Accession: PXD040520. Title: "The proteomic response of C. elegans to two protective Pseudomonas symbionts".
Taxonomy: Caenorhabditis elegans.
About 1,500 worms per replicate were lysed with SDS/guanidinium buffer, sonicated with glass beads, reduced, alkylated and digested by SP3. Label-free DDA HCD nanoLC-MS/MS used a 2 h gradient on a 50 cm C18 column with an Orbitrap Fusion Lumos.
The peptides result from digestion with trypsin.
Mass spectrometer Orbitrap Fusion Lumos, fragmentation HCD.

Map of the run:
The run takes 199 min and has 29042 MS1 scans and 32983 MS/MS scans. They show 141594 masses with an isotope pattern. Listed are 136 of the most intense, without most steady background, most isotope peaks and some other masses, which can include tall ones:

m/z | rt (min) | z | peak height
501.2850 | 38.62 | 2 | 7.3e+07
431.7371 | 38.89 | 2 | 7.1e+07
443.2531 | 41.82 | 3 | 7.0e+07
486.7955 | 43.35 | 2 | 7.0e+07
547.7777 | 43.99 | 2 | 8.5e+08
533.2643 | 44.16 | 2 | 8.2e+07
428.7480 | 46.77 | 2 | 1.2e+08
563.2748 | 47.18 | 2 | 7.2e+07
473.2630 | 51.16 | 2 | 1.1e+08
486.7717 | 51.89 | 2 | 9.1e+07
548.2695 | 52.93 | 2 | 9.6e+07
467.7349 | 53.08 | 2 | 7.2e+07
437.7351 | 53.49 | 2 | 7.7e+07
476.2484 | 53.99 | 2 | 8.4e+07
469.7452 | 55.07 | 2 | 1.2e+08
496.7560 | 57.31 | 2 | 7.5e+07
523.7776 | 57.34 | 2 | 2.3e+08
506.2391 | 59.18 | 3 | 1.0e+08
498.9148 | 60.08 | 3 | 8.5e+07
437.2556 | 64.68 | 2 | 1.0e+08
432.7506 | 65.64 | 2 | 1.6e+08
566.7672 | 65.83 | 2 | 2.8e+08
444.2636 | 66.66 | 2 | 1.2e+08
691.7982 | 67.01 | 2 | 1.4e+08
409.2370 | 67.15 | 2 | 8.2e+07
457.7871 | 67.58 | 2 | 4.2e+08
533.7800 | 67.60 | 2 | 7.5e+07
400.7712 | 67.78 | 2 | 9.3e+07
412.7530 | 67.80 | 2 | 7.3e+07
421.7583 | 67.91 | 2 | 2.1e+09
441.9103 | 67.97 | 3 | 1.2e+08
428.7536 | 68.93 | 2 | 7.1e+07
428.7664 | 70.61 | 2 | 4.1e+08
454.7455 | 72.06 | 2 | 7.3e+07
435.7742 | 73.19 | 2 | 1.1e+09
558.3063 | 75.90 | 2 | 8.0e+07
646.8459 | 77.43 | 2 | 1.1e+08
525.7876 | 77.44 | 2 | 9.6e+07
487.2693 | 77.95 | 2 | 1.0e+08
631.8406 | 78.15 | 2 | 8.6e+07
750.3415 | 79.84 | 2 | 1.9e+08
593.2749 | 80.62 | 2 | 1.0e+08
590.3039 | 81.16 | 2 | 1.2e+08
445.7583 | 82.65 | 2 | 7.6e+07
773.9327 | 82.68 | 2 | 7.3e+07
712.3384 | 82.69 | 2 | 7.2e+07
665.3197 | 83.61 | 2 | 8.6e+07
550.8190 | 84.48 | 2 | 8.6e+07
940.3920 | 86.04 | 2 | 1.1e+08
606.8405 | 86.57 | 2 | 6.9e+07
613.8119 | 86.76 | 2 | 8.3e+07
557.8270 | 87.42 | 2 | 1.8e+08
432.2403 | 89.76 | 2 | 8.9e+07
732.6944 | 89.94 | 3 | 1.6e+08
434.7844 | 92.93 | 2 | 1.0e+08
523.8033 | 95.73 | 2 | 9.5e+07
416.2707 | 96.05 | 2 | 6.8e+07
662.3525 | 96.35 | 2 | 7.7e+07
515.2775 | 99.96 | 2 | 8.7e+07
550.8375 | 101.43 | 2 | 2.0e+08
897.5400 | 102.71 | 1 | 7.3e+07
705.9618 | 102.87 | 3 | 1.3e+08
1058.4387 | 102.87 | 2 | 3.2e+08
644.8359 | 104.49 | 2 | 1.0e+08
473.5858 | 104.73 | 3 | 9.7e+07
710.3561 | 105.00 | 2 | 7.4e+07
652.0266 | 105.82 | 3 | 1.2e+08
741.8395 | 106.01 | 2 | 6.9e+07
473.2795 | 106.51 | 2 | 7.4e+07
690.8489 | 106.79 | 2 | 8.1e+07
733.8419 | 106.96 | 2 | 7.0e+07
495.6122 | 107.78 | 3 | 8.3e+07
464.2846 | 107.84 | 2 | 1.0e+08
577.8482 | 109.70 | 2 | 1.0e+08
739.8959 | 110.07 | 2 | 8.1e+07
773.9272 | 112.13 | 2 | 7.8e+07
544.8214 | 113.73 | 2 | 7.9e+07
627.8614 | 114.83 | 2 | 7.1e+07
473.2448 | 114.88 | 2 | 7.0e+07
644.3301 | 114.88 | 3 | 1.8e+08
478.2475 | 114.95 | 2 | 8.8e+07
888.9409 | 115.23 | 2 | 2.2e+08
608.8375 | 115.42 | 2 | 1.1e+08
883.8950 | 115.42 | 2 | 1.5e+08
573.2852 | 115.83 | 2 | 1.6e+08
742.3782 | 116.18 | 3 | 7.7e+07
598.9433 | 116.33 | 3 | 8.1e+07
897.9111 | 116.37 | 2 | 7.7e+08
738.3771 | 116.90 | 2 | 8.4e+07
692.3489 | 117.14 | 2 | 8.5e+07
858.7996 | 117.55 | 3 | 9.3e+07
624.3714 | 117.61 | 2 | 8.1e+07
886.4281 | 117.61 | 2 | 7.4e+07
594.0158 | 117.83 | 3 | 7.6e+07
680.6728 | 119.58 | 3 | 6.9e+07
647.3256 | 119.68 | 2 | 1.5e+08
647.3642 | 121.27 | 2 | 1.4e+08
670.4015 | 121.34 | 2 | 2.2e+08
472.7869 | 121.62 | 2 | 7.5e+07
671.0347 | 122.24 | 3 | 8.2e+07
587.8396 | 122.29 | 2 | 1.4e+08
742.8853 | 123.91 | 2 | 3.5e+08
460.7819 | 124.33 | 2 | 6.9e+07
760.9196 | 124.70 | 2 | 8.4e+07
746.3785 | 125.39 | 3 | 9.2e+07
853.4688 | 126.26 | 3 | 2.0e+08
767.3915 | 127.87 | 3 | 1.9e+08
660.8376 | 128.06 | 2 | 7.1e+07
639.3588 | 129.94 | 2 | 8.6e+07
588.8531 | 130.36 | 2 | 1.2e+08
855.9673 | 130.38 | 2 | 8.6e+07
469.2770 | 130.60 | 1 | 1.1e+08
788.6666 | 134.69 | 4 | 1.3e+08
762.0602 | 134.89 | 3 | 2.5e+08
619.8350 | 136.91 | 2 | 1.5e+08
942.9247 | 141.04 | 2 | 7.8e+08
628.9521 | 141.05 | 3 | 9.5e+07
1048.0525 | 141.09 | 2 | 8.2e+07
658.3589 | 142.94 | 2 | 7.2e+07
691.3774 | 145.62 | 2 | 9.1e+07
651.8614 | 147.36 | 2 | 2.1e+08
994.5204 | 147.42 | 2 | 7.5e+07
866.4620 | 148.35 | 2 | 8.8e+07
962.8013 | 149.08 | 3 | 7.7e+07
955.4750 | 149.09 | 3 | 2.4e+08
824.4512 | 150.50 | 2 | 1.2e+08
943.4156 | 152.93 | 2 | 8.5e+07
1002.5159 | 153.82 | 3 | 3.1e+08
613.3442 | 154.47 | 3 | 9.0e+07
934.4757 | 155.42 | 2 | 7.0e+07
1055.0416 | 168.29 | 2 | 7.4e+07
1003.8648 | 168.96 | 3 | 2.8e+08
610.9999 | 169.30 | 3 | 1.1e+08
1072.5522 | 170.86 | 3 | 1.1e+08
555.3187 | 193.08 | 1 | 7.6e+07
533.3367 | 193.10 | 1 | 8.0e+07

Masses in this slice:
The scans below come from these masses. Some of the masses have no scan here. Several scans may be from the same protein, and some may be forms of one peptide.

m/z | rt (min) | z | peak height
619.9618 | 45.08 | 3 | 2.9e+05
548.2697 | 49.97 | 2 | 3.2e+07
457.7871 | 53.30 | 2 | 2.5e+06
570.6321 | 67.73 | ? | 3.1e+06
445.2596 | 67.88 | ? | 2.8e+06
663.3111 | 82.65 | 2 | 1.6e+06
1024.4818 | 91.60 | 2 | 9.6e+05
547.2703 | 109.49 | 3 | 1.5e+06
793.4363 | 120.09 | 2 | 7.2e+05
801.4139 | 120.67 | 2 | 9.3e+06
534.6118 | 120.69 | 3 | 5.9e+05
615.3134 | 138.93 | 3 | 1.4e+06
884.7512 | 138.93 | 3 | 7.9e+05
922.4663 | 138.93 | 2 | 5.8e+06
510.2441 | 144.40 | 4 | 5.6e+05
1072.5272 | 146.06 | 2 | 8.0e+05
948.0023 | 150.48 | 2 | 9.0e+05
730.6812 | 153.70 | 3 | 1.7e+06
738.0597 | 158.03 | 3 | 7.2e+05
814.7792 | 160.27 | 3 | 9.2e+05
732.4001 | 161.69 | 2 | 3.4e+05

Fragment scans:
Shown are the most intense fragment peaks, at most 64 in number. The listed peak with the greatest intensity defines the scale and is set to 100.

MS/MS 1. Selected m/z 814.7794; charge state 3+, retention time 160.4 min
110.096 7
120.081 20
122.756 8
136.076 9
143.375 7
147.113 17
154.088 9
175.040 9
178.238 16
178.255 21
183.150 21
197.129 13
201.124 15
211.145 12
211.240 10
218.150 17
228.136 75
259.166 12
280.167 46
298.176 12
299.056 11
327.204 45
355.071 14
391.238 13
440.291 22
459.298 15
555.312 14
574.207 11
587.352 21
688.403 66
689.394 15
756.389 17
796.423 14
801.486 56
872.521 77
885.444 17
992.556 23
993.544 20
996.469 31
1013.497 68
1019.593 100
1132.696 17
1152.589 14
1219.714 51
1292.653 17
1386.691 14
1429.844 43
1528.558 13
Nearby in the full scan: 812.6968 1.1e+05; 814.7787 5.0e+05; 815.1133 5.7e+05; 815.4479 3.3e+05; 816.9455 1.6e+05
Best hit: VQVLDSNEQPLSIFAITQQLAK
Conf.: very strong, 99%
Protein: Choline/carnitine acyltransferase domain-containing protein (B0395.3, Q17499)
Annotation: [(147.113, "y1"), (218.150, "y2"), (459.298, "y4"), (587.352, "y5"), (688.403, "y6"), (801.486, "y7"), (872.521, "y8"), (1019.593, "y9"), (1219.714, "y11"), (1429.844, "y13"), (228.136, "b2"), (327.204, "b3"), (440.291, "b4"), (555.312, "b5"), (756.389, "b7"), (885.444, "b8"), (1013.497, "b9"), (201.124, "y2-NH3"), (996.469, "b9-NH3"), (1292.653, "b12-H2O"), (183.150, "int PL-CO"), (211.145, "int PL"), (280.167, "int PLS-H2O"), (298.176, "int PLS"), (120.081, "immonium F")]

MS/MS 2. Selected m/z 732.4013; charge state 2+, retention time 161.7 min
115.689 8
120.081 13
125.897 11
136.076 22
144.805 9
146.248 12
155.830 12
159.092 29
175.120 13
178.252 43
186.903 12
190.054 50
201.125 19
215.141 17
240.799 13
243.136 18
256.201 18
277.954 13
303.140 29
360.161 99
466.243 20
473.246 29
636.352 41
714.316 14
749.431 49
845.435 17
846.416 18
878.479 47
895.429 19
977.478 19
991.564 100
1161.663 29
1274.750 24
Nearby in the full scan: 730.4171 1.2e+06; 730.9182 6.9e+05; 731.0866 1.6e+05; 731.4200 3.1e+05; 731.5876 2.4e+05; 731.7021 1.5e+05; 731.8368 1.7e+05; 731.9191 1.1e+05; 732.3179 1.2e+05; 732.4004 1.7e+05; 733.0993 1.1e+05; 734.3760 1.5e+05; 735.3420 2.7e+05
Best hit: [Acetyl]-M[Oxidation]LGIIELGIQYR
Conf.: very strong, 99%
Protein: Phosphotransferase (hxk-2, Q9XU15)
Annotation: [(175.120, "y1"), (466.243, "y3"), (636.352, "y5"), (749.431, "y6"), (878.479, "y7"), (991.564, "y8"), (1161.663, "y10"), (1274.750, "y11"), (190.054, "b1"), (303.140, "b2"), (360.161, "b3"), (473.246, "b4"), (215.141, "int IE-CO"), (243.136, "int IE"), (136.076, "immonium Y")]

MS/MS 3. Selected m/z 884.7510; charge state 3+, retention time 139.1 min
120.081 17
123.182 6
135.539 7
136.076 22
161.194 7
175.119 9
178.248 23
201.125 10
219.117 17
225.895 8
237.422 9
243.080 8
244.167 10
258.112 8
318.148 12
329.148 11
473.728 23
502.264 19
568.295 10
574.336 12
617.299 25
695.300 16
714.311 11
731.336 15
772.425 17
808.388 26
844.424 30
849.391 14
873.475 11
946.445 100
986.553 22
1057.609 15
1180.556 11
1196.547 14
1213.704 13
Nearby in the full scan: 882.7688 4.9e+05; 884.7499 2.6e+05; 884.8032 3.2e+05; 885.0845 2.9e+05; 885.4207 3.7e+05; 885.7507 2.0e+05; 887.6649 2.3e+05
Best hit: ELADEHLPVGFTFSYPC[Carbamidomethyl]DQTGLR
Conf.: strong, 90%
Protein: Phosphotransferase (hxk-2, Q9XU15)
Annotation: [(175.119, "y1"), (574.336, "y5"), (849.391, "y7"), (946.445, "y8"), (473.728, "y8^2"), (1196.547, "y10"), (695.300, "b6"), (808.388, "b7"), (714.311, "y12-NH3^2"), (120.081, "immonium F"), (136.076, "immonium Y")]

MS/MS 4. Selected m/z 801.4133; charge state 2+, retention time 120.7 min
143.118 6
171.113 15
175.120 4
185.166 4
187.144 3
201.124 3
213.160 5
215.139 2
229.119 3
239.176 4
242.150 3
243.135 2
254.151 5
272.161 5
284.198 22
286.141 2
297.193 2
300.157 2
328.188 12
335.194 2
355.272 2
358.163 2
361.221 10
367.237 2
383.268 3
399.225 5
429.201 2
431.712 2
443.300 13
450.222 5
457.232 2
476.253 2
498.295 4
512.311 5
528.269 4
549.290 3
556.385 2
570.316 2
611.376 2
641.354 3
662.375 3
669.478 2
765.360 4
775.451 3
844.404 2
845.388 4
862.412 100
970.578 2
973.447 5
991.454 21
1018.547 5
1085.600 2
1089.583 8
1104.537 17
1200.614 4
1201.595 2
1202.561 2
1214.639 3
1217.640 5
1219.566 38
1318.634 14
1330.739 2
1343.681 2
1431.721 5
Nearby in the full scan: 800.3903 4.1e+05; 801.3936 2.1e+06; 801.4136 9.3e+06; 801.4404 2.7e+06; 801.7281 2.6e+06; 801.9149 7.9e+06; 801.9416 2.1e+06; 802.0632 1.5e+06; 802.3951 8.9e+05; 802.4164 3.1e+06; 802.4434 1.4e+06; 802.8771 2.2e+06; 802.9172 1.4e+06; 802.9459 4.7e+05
Best hit: AVLVDLEPGTMDSVR
Conf.: very strong, 99%
Protein: Tubulin beta-2 chain (tbb-2, P52275) (or a close relative)
Annotation: [(175.120, "y1"), (361.221, "y3"), (476.253, "y4"), (765.360, "y7"), (862.412, "y8"), (431.712, "y8^2"), (991.454, "y9"), (1104.537, "y10"), (1219.566, "y11"), (1318.634, "y12"), (1431.721, "y13"), (171.113, "b2"), (284.198, "b3"), (383.268, "b4"), (498.295, "b5"), (611.376, "b6"), (844.404, "y8-H2O"), (845.388, "y8-NH3"), (973.447, "y9-H2O"), (143.118, "a2"), (355.272, "a4"), (185.166, "int VL-CO"), (213.160, "int VL"), (215.139, "int LE-CO"), (243.135, "int LE"), (328.188, "int LVD"), (358.163, "int DLE"), (457.232, "int VDLE")]
Another precursor seems to contribute: IDGESAQTGSLEEDWDLLPAKK (3+), giving b2 229.119, b3 286.141, y4 443.300, y5 556.385, y8 970.578, y9 1085.600, y10 1214.639, y11 1343.681

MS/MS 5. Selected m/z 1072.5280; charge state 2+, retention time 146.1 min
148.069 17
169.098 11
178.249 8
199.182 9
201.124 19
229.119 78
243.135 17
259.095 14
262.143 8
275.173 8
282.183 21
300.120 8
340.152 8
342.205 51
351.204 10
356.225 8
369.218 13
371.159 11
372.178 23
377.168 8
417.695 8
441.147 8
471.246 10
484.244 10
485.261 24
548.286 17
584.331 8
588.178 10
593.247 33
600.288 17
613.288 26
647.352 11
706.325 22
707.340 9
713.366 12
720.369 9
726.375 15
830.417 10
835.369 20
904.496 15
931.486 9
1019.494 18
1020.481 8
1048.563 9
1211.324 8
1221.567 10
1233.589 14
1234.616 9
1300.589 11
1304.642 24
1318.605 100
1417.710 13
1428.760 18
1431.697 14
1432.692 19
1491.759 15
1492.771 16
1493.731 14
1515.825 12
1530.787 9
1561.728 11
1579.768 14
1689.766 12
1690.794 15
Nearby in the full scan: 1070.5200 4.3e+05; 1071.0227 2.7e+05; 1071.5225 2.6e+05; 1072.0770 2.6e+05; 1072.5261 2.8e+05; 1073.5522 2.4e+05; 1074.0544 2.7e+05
Best hit: VELIEELPSDALEISEDDK
Conf.: very strong, 99%
Protein: RRM domain-containing protein (hrpu-2, G4SPY0)
Annotation: [(262.143, "y2"), (377.168, "y3"), (593.247, "y5"), (706.325, "y6"), (835.369, "y7"), (1019.494, "y9"), (1221.567, "y11"), (1318.605, "y12"), (1431.697, "y13"), (1689.766, "y15"), (229.119, "b2"), (342.205, "b3"), (584.331, "b5"), (713.366, "b6"), (1300.589, "y12-H2O"), (707.340, "y13-H2O^2"), (201.124, "a2"), (243.135, "int EL"), (259.095, "int EE"), (300.120, "int PSD"), (371.159, "int PSDA"), (372.178, "int IEE"), (484.244, "int PSDAL"), (485.261, "int ELIE"), (613.288, "int PSDALE"), (1432.692, "y13 13C")]
Another precursor seems to contribute: VALPALSPTM[Oxidation]ELGTVVSWQK (2+), giving y2 275.173, y4 548.286, y5 647.352, y8 904.496, y13 1491.759

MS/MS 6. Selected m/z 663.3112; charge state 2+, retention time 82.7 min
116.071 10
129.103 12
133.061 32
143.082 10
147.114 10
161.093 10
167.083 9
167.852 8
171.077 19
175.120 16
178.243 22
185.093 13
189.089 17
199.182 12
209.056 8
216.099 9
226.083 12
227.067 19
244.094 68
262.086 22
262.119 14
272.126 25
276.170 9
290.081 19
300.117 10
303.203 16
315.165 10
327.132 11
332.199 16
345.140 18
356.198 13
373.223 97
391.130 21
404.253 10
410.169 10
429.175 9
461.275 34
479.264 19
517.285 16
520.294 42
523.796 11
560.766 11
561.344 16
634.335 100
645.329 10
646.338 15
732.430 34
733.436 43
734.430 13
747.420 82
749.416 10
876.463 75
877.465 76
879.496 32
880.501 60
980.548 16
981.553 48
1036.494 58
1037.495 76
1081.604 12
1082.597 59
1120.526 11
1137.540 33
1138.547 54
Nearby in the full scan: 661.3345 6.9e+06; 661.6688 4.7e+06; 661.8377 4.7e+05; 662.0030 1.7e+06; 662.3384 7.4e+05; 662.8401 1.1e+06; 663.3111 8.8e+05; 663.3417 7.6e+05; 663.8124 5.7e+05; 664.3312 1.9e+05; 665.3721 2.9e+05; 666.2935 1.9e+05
Best hit: STTC[Carbamidomethyl]EINFPTR
Conf.: very strong, 99%
Protein: RRM domain-containing protein (hrpu-2, G4SPY0)
Annotation: [(175.120, "y1"), (276.170, "y2"), (373.223, "y3"), (520.294, "y4"), (634.335, "y5"), (747.420, "y6"), (876.463, "y7"), (1036.494, "y8"), (1137.540, "y9"), (189.089, "b2"), (356.198, "y3-NH3"), (1120.526, "y9-NH3"), (560.766, "y9-NH3^2"), (171.077, "b2-H2O"), (272.126, "b3-H2O"), (161.093, "a2"), (391.130, "int TC[Carbamidomethyl]E"), (877.465, "y7 13C")]

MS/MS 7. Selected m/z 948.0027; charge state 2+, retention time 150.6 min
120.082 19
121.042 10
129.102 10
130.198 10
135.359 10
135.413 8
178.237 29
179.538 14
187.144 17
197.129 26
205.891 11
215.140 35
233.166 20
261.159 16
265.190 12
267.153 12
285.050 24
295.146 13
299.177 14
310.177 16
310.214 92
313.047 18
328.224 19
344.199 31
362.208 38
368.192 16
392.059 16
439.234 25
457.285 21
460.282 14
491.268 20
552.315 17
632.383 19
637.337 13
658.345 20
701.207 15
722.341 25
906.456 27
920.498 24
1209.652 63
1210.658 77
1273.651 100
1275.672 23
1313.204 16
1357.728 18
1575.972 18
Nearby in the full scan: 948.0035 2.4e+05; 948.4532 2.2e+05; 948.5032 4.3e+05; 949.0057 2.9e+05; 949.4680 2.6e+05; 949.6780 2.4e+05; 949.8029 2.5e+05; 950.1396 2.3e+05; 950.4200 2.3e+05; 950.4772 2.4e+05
Best hit: LTLFFPGNVAIM[Oxidation]DEALK
Conf.: strong, 90%
Protein: RRM domain-containing protein (hrpu-2, G4SPY0)
Annotation: [(460.282, "y4"), (722.341, "y6"), (906.456, "y8"), (1273.651, "y12"), (215.140, "b2"), (328.224, "b3"), (129.102, "y1-H2O"), (658.345, "y6-CH4SO"), (1209.652, "y12-CH4SO"), (197.129, "b2-H2O"), (310.214, "b3-H2O"), (457.285, "b4-H2O"), (187.144, "a2"), (344.199, "int TLF-H2O"), (362.208, "int TLF"), (368.192, "int PGNV"), (439.234, "int PGNVA"), (552.315, "int PGNVAI"), (120.082, "immonium F"), (1210.658, "y12-CH4SO 13C")]

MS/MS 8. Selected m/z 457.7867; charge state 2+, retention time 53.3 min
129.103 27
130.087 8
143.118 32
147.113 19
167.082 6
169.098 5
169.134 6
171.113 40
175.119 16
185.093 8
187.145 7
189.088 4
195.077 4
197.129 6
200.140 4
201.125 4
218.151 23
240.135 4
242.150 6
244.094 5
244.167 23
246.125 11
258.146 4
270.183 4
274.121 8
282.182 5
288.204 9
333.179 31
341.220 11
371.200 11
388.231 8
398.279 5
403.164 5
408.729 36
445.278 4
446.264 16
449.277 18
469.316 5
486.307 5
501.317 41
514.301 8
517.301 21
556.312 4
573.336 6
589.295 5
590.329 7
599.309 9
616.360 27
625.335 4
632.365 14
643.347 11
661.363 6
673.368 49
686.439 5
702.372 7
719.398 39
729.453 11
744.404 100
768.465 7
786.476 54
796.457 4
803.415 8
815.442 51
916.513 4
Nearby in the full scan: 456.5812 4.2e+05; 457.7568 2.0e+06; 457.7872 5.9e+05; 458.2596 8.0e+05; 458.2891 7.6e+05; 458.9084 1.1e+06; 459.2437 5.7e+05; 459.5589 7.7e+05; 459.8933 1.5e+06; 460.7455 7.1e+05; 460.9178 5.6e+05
Best hit: KGLVAIGEK
Conf.: very strong, 99%
Protein: DUF1513 domain-containing protein (CELE_K09E2.3, Q21392)
Annotation: [(147.113, "y1"), (333.179, "y3"), (446.264, "y4"), (517.301, "y5"), (729.453, "y7"), (786.476, "y8"), (398.279, "b4"), (469.316, "b5"), (768.465, "b8"), (129.103, "y1-H2O"), (130.087, "y1-NH3"), (258.146, "y2-H2O"), (169.098, "b2-NH3"), (282.182, "b3-NH3"), (449.277, "prec-NH3^2"), (270.183, "int GLV"), (341.220, "int GLVA")]
Another precursor seems to contribute: VAAGDINVR (2+), giving b2 171.113, y1 175.119, b3 242.150, y3 388.231, y4 501.317, y6 673.368, y7 744.404, y8 815.442

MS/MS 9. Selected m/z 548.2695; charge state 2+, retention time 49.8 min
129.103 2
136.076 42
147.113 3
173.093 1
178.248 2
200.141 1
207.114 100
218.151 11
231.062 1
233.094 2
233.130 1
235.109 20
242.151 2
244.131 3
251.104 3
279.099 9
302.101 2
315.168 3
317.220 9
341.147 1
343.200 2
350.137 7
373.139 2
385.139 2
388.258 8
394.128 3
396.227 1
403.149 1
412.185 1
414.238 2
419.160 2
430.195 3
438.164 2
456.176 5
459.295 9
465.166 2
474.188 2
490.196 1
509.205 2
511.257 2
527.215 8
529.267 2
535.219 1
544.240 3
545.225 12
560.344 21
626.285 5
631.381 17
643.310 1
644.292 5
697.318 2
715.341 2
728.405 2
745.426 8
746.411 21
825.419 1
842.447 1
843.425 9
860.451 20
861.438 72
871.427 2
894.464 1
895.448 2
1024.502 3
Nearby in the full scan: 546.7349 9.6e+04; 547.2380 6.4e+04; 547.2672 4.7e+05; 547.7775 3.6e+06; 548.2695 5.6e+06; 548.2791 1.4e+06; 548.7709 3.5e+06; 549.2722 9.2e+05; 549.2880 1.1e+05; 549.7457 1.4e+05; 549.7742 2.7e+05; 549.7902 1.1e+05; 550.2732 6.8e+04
Best hit: SFDDDKQIK
Conf.: very weak, 35%
Competing matches: other (moderate, 65%)
Annotation: [(147.113, "y1"), (388.258, "y3"), (631.381, "y5"), (746.411, "y6"), (861.438, "y7"), (235.109, "b2"), (350.137, "b3"), (465.166, "b4"), (129.103, "y1-H2O"), (728.405, "y6-H2O"), (843.425, "y7-H2O"), (207.114, "a2"), (231.062, "int DD"), (242.151, "int QI"), (244.131, "int DK"), (474.188, "int DDDK")]

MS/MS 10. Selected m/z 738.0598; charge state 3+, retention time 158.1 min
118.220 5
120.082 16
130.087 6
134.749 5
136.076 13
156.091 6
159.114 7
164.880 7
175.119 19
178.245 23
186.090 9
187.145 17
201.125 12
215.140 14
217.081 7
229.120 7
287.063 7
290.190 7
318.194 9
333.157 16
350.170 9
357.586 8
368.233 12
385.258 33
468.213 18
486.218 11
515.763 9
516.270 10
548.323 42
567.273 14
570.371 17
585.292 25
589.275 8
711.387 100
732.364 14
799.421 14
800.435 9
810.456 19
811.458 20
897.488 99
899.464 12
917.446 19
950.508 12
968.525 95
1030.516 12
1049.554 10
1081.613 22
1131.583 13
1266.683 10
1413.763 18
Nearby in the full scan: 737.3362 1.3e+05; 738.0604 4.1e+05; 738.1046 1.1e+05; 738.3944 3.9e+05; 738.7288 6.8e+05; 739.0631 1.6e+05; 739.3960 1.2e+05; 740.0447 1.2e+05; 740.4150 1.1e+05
Best hit: ITPTDATVFGQLASVYYPLR
Conf.: very strong, 99%
Protein: CaDmium Responsive (cdr-6, G5EET3)
Annotation: [(175.119, "y1"), (385.258, "y3"), (548.323, "y4"), (711.387, "y5"), (810.456, "y6"), (897.488, "y7"), (968.525, "y8"), (1081.613, "y9"), (1266.683, "y11"), (1413.763, "y12"), (215.140, "b2"), (799.421, "b8"), (1131.583, "b11"), (368.233, "y3-NH3"), (950.508, "y8-H2O"), (187.145, "a2"), (186.090, "int GQ"), (201.125, "int TV"), (217.081, "int TD"), (333.157, "int FGQ"), (350.170, "int SVY"), (585.292, "int PTDATV"), (120.082, "immonium F"), (136.076, "immonium Y"), (811.458, "y6 13C")]

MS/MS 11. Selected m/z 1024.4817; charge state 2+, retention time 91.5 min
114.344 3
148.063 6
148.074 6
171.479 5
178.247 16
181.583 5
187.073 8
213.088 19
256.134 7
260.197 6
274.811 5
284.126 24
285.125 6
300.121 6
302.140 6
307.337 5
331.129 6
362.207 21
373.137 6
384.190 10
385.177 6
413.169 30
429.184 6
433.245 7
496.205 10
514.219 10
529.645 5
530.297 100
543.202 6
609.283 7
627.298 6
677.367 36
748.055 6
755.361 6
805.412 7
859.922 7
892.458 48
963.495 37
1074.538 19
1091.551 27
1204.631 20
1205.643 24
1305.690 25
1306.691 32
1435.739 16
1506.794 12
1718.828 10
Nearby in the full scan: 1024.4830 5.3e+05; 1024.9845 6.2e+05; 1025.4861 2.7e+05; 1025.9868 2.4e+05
Best hit: ADGSPDAETLQASQFPASGAK
Conf.: very strong, 99%
Protein: DUF1513 domain-containing protein (CELE_K09E2.3, Q21392)
Annotation: [(362.207, "y4"), (433.245, "y5"), (530.297, "y6"), (677.367, "y7"), (892.458, "y9"), (963.495, "y10"), (1091.551, "y11"), (1204.631, "y12"), (1305.690, "y13"), (187.073, "b2"), (331.129, "b4"), (543.202, "b6"), (1074.538, "y11-NH3"), (213.088, "int PD"), (284.126, "int PDA"), (300.121, "int SPD"), (384.190, "int PASGA"), (413.169, "int PDAE"), (514.219, "int PDAET"), (1205.643, "y12 13C"), (1306.691, "y13 13C")]

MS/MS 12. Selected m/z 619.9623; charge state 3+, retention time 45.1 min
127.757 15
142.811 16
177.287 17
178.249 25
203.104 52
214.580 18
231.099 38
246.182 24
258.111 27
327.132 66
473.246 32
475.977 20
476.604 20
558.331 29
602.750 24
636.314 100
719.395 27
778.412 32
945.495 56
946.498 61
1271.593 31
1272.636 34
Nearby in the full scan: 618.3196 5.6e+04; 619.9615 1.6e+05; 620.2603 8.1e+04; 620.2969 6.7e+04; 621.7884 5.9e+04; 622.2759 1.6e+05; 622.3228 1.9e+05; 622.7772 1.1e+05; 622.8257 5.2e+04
Best hit: TEQEVPNDPESEKEVK
Conf.: strong, 90%
Protein: RRM domain-containing protein (hrpu-2, G4SPY0)
Annotation: [(246.182, "y2"), (719.395, "y6"), (945.495, "y8"), (473.246, "y8^2"), (1271.593, "y11"), (636.314, "y11^2"), (231.099, "b2"), (203.104, "a2"), (258.111, "int EQ"), (327.132, "int PND"), (946.498, "y8 13C")]

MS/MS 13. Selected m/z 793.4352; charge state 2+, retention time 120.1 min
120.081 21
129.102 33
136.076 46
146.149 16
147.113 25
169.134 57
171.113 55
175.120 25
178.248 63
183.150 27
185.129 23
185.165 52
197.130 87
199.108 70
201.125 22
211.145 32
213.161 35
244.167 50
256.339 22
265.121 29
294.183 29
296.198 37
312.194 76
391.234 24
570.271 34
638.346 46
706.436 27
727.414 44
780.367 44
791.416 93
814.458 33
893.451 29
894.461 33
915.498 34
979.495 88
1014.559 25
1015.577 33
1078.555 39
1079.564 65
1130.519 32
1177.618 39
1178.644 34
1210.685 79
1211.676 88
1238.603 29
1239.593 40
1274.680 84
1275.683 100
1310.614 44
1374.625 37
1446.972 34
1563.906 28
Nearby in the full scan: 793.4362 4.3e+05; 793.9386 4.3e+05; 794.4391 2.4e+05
Best hit: TPLPVVTSPGVM[Oxidation]FPK
Conf.: very strong, 99%
Protein: Choline/carnitine acyltransferase domain-containing protein (B0395.3, Q17499)
Annotation: [(147.113, "y1"), (244.167, "y2"), (391.234, "y3"), (791.416, "y7"), (979.495, "y9"), (1078.555, "y10"), (1177.618, "y11"), (1274.680, "y12"), (199.108, "b2"), (312.194, "b3"), (129.102, "y1-H2O"), (727.414, "y7-CH4SO"), (915.498, "y9-CH4SO"), (1014.559, "y10-CH4SO"), (1210.685, "y12-CH4SO"), (294.183, "b3-H2O"), (171.113, "a2"), (296.198, "int PVV"), (120.081, "immonium F"), (1275.683, "y12 13C")]

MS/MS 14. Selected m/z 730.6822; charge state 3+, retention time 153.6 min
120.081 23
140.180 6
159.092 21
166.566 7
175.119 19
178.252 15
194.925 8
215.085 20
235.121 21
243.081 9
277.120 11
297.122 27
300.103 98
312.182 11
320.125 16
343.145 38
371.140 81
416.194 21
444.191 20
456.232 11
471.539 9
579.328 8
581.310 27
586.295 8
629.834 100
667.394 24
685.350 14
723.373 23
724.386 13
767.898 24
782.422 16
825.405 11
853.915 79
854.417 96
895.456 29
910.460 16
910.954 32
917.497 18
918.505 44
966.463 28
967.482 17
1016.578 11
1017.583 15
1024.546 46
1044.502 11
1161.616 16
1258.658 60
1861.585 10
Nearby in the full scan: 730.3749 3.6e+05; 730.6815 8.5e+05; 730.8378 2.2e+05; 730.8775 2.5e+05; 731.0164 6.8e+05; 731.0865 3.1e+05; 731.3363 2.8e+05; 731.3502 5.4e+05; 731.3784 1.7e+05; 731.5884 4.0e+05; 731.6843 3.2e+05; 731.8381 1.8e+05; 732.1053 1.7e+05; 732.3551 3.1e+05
Best hit: C[Pyro-carbamidomethyl]VGAIGDFEPHELDELLHR
Conf.: moderate, 75%
Competing matches: other (very weak, 25%)
Protein: CaDmium Responsive (cdr-6, G5EET3), if the peptide is right
Annotation: [(175.119, "y1"), (312.182, "y2"), (667.394, "y5"), (782.422, "y6"), (1024.546, "y8"), (1161.616, "y9"), (581.310, "y9^2"), (1258.658, "y10"), (629.834, "y10^2"), (767.898, "y12^2"), (825.405, "y13^2"), (853.915, "y14^2"), (910.460, "y15^2"), (243.081, "b2"), (300.103, "b3"), (371.140, "b4"), (685.350, "y11-H2O^2"), (215.085, "a2"), (343.145, "a4"), (235.121, "int PH"), (277.120, "int FE"), (320.125, "int GDF"), (120.081, "immonium F"), (854.417, "y14^2 13C"), (910.954, "y15^2 13C")]

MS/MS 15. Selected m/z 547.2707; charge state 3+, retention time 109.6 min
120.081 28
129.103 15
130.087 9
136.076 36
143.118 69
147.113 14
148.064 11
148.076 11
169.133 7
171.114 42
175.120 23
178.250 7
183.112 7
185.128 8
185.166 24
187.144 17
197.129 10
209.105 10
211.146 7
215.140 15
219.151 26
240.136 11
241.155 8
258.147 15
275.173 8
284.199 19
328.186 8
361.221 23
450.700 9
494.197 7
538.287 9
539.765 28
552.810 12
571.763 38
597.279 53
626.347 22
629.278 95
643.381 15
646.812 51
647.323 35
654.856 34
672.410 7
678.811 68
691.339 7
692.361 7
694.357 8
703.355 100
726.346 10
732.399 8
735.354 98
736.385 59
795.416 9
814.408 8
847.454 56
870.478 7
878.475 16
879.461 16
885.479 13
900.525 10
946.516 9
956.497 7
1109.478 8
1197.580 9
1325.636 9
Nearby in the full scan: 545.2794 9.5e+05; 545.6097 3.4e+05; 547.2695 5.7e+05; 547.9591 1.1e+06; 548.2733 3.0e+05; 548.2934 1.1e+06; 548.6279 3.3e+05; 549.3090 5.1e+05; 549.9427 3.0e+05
Against scan 4, the neutral mass is about 37.98 Da heavier. Shared peaks include that scan's b2, b3, y1 and y3. Moved by the same mass, divided by the ion's charge: that scan's y8^2 to 450.700.
Best hit: AVLVDLEP[Oxidation]GTMDSVR with a sodium ion in place of a proton (+21.982 Da); the site is not settled
Conf.: moderate, 75%
Competing matches: AVLVDLEPGTM[Oxidation]DSVR + a sodium ion in place of a proton (+21.982 Da) (site open) (very weak, 10%)
Positional isomers that this scan does not fully resolve.
Protein: Tubulin beta-2 chain (tbb-2, P52275) (or a close relative)
Annotation for the first candidate: [(175.120, "y1"), (361.221, "y3"), (629.278, "y5"), (450.700, "y8^2"), (571.763, "y10^2"), (678.811, "y12^2"), (735.354, "y13^2"), (171.114, "b2"), (284.199, "b3"), (726.346, "y13-H2O^2"), (143.118, "a2"), (328.186, "int LVD")]

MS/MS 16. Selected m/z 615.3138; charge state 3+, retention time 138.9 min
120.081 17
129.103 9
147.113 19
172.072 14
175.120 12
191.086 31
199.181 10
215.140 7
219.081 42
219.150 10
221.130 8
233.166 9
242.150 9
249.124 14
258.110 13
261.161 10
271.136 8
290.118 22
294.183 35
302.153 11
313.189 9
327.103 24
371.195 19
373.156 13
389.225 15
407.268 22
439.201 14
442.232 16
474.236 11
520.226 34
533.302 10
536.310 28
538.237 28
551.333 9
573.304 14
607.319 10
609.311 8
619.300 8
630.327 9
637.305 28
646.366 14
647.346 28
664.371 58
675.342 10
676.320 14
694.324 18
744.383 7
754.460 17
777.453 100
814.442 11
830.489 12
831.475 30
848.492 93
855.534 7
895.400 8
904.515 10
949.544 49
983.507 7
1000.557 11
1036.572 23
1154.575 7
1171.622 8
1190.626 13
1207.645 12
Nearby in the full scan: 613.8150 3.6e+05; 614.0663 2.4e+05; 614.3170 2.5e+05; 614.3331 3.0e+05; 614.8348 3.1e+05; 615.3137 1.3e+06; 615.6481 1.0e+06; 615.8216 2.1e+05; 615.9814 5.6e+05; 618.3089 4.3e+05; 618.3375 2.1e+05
Best hit: M[Oxidation]AATFVGNSTAIQELFK
Conf.: very strong, 99%
Protein: Tubulin beta-2 chain (tbb-2, P52275) (or a close relative)
Annotation: [(147.113, "y1"), (294.183, "y2"), (407.268, "y3"), (536.310, "y4"), (664.371, "y5"), (777.453, "y6"), (848.492, "y7"), (949.544, "y8"), (1036.572, "y9"), (1207.645, "y11"), (219.081, "b2"), (290.118, "b3"), (538.237, "b5"), (637.305, "b6"), (694.324, "b7"), (895.400, "b9"), (129.103, "y1-H2O"), (647.346, "y5-NH3"), (830.489, "y7-H2O"), (373.156, "b4-H2O"), (474.236, "b5-CH4SO"), (520.226, "b5-H2O"), (573.304, "b6-CH4SO"), (619.300, "b6-H2O"), (630.327, "b7-CH4SO"), (676.320, "b7-H2O"), (191.086, "a2"), (609.311, "prec-H2O^3"), (172.072, "int GN"), (221.130, "int TF-CO"), (233.166, "int LF-CO"), (242.150, "int IQ"), (249.124, "int TF"), (258.110, "int QE"), (261.161, "int LF"), (313.189, "int AIQ"), (371.195, "int IQE"), (442.232, "int AIQE"), (120.081, "immonium F")]

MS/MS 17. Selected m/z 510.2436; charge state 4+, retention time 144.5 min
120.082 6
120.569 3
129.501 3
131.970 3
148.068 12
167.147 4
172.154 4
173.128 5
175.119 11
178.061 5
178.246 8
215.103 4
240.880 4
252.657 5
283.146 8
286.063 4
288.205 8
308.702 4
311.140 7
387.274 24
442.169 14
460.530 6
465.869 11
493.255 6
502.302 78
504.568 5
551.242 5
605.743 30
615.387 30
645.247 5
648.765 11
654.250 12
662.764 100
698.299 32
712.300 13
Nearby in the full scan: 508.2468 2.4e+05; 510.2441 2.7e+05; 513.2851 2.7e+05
Best hit: GHYTEGAELVDNVLDVIR with a calcium ion in place of two protons (+37.947 Da); the site is not settled
Conf.: weak, 40%
Competing matches: other (weak, 60%)
Protein: Tubulin beta-2 chain (tbb-2, P52275), if the peptide is right
Annotation: [(175.119, "y1"), (288.205, "y2"), (387.274, "y3"), (502.302, "y4"), (615.387, "y5"), (605.743, "b11^2"), (662.764, "b12^2"), (712.300, "b13^2"), (654.250, "b12-NH3^2"), (215.103, "int VD")]

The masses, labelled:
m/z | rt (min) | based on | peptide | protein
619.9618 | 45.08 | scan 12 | TEQEVPNDPESEKEVK | hrpu-2
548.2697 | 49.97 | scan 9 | SFDDDKQIK (only a guess) | -
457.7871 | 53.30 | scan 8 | KGLVAIGEK | DUF1513 domain-containing protein (Q21392)
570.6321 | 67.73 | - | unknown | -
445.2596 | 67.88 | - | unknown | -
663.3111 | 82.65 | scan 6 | STTC[Carbamidomethyl]EINFPTR | hrpu-2
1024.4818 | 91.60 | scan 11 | ADGSPDAETLQASQFPASGAK | DUF1513 domain-containing protein (Q21392)
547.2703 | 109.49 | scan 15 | AVLVDLEP[Oxidation]GTMDSVR with a sodium ion in place of a proton (+21.982 Da) (unlocalised) (site uncertain) | tbb-2 (or a close relative)
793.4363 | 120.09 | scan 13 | TPLPVVTSPGVM[Oxidation]FPK | Choline/carnitine acyltransferase domain-containing protein (Q17499)
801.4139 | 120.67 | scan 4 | AVLVDLEPGTMDSVR | tbb-2 (or a close relative)
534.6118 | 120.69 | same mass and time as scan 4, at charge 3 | AVLVDLEPGTMDSVR | tbb-2 (or a close relative)
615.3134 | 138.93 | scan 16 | M[Oxidation]AATFVGNSTAIQELFK | tbb-2 (or a close relative)
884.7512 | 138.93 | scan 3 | ELADEHLPVGFTFSYPC[Carbamidomethyl]DQTGLR | hxk-2
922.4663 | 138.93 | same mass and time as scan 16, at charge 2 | M[Oxidation]AATFVGNSTAIQELFK | tbb-2 (or a close relative)
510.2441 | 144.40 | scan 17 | GHYTEGAELVDNVLDVIR and a calcium ion in place of two protons (+37.947 Da), position not fixed by the fragments (only a guess) | tbb-2, if the peptide is right
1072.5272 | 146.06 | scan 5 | VELIEELPSDALEISEDDK | hrpu-2
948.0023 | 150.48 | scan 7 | LTLFFPGNVAIM[Oxidation]DEALK | hrpu-2
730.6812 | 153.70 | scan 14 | C[Pyro-carbamidomethyl]VGAIGDFEPHELDELLHR (uncertain) | cdr-6, if the peptide is right
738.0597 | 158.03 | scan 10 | ITPTDATVFGQLASVYYPLR | cdr-6
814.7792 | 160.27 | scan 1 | VQVLDSNEQPLSIFAITQQLAK | Choline/carnitine acyltransferase domain-containing protein (Q17499)
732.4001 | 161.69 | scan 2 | [Acetyl]-M[Oxidation]LGIIELGIQYR | hxk-2

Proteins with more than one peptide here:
- Scans 1 and 13: 2 peptides of Choline/carnitine acyltransferase domain-containing protein (B0395.3, Q17499). These scans cover residues 97-111 and 199-220 of its 614 residues.
- Scans 2 and 3: 2 peptides of Phosphotransferase (hxk-2, Q9XU15). These scans cover residues 1-12 and 164-186 of its 552 residues.
- Scans 4, 15 and 16: 2 peptides of Tubulin beta-2 chain (tbb-2, P52275). These scans cover residues 63-77 and 363-379 of its 450 residues. Each could also come from a close relative. Scan 17 may belong here too.
- Scans 5, 6, 7 and 12: 4 peptides of RRM domain-containing protein (hrpu-2, G4SPY0). These scans cover residues 11-26, 142-160, 288-298 and 311-327 of its 678 residues.
- Scans 8 and 11: 2 peptides of DUF1513 domain-containing protein (CELE_K09E2.3, Q21392). These scans cover residues 35-43 and 133-153 of its 210 residues.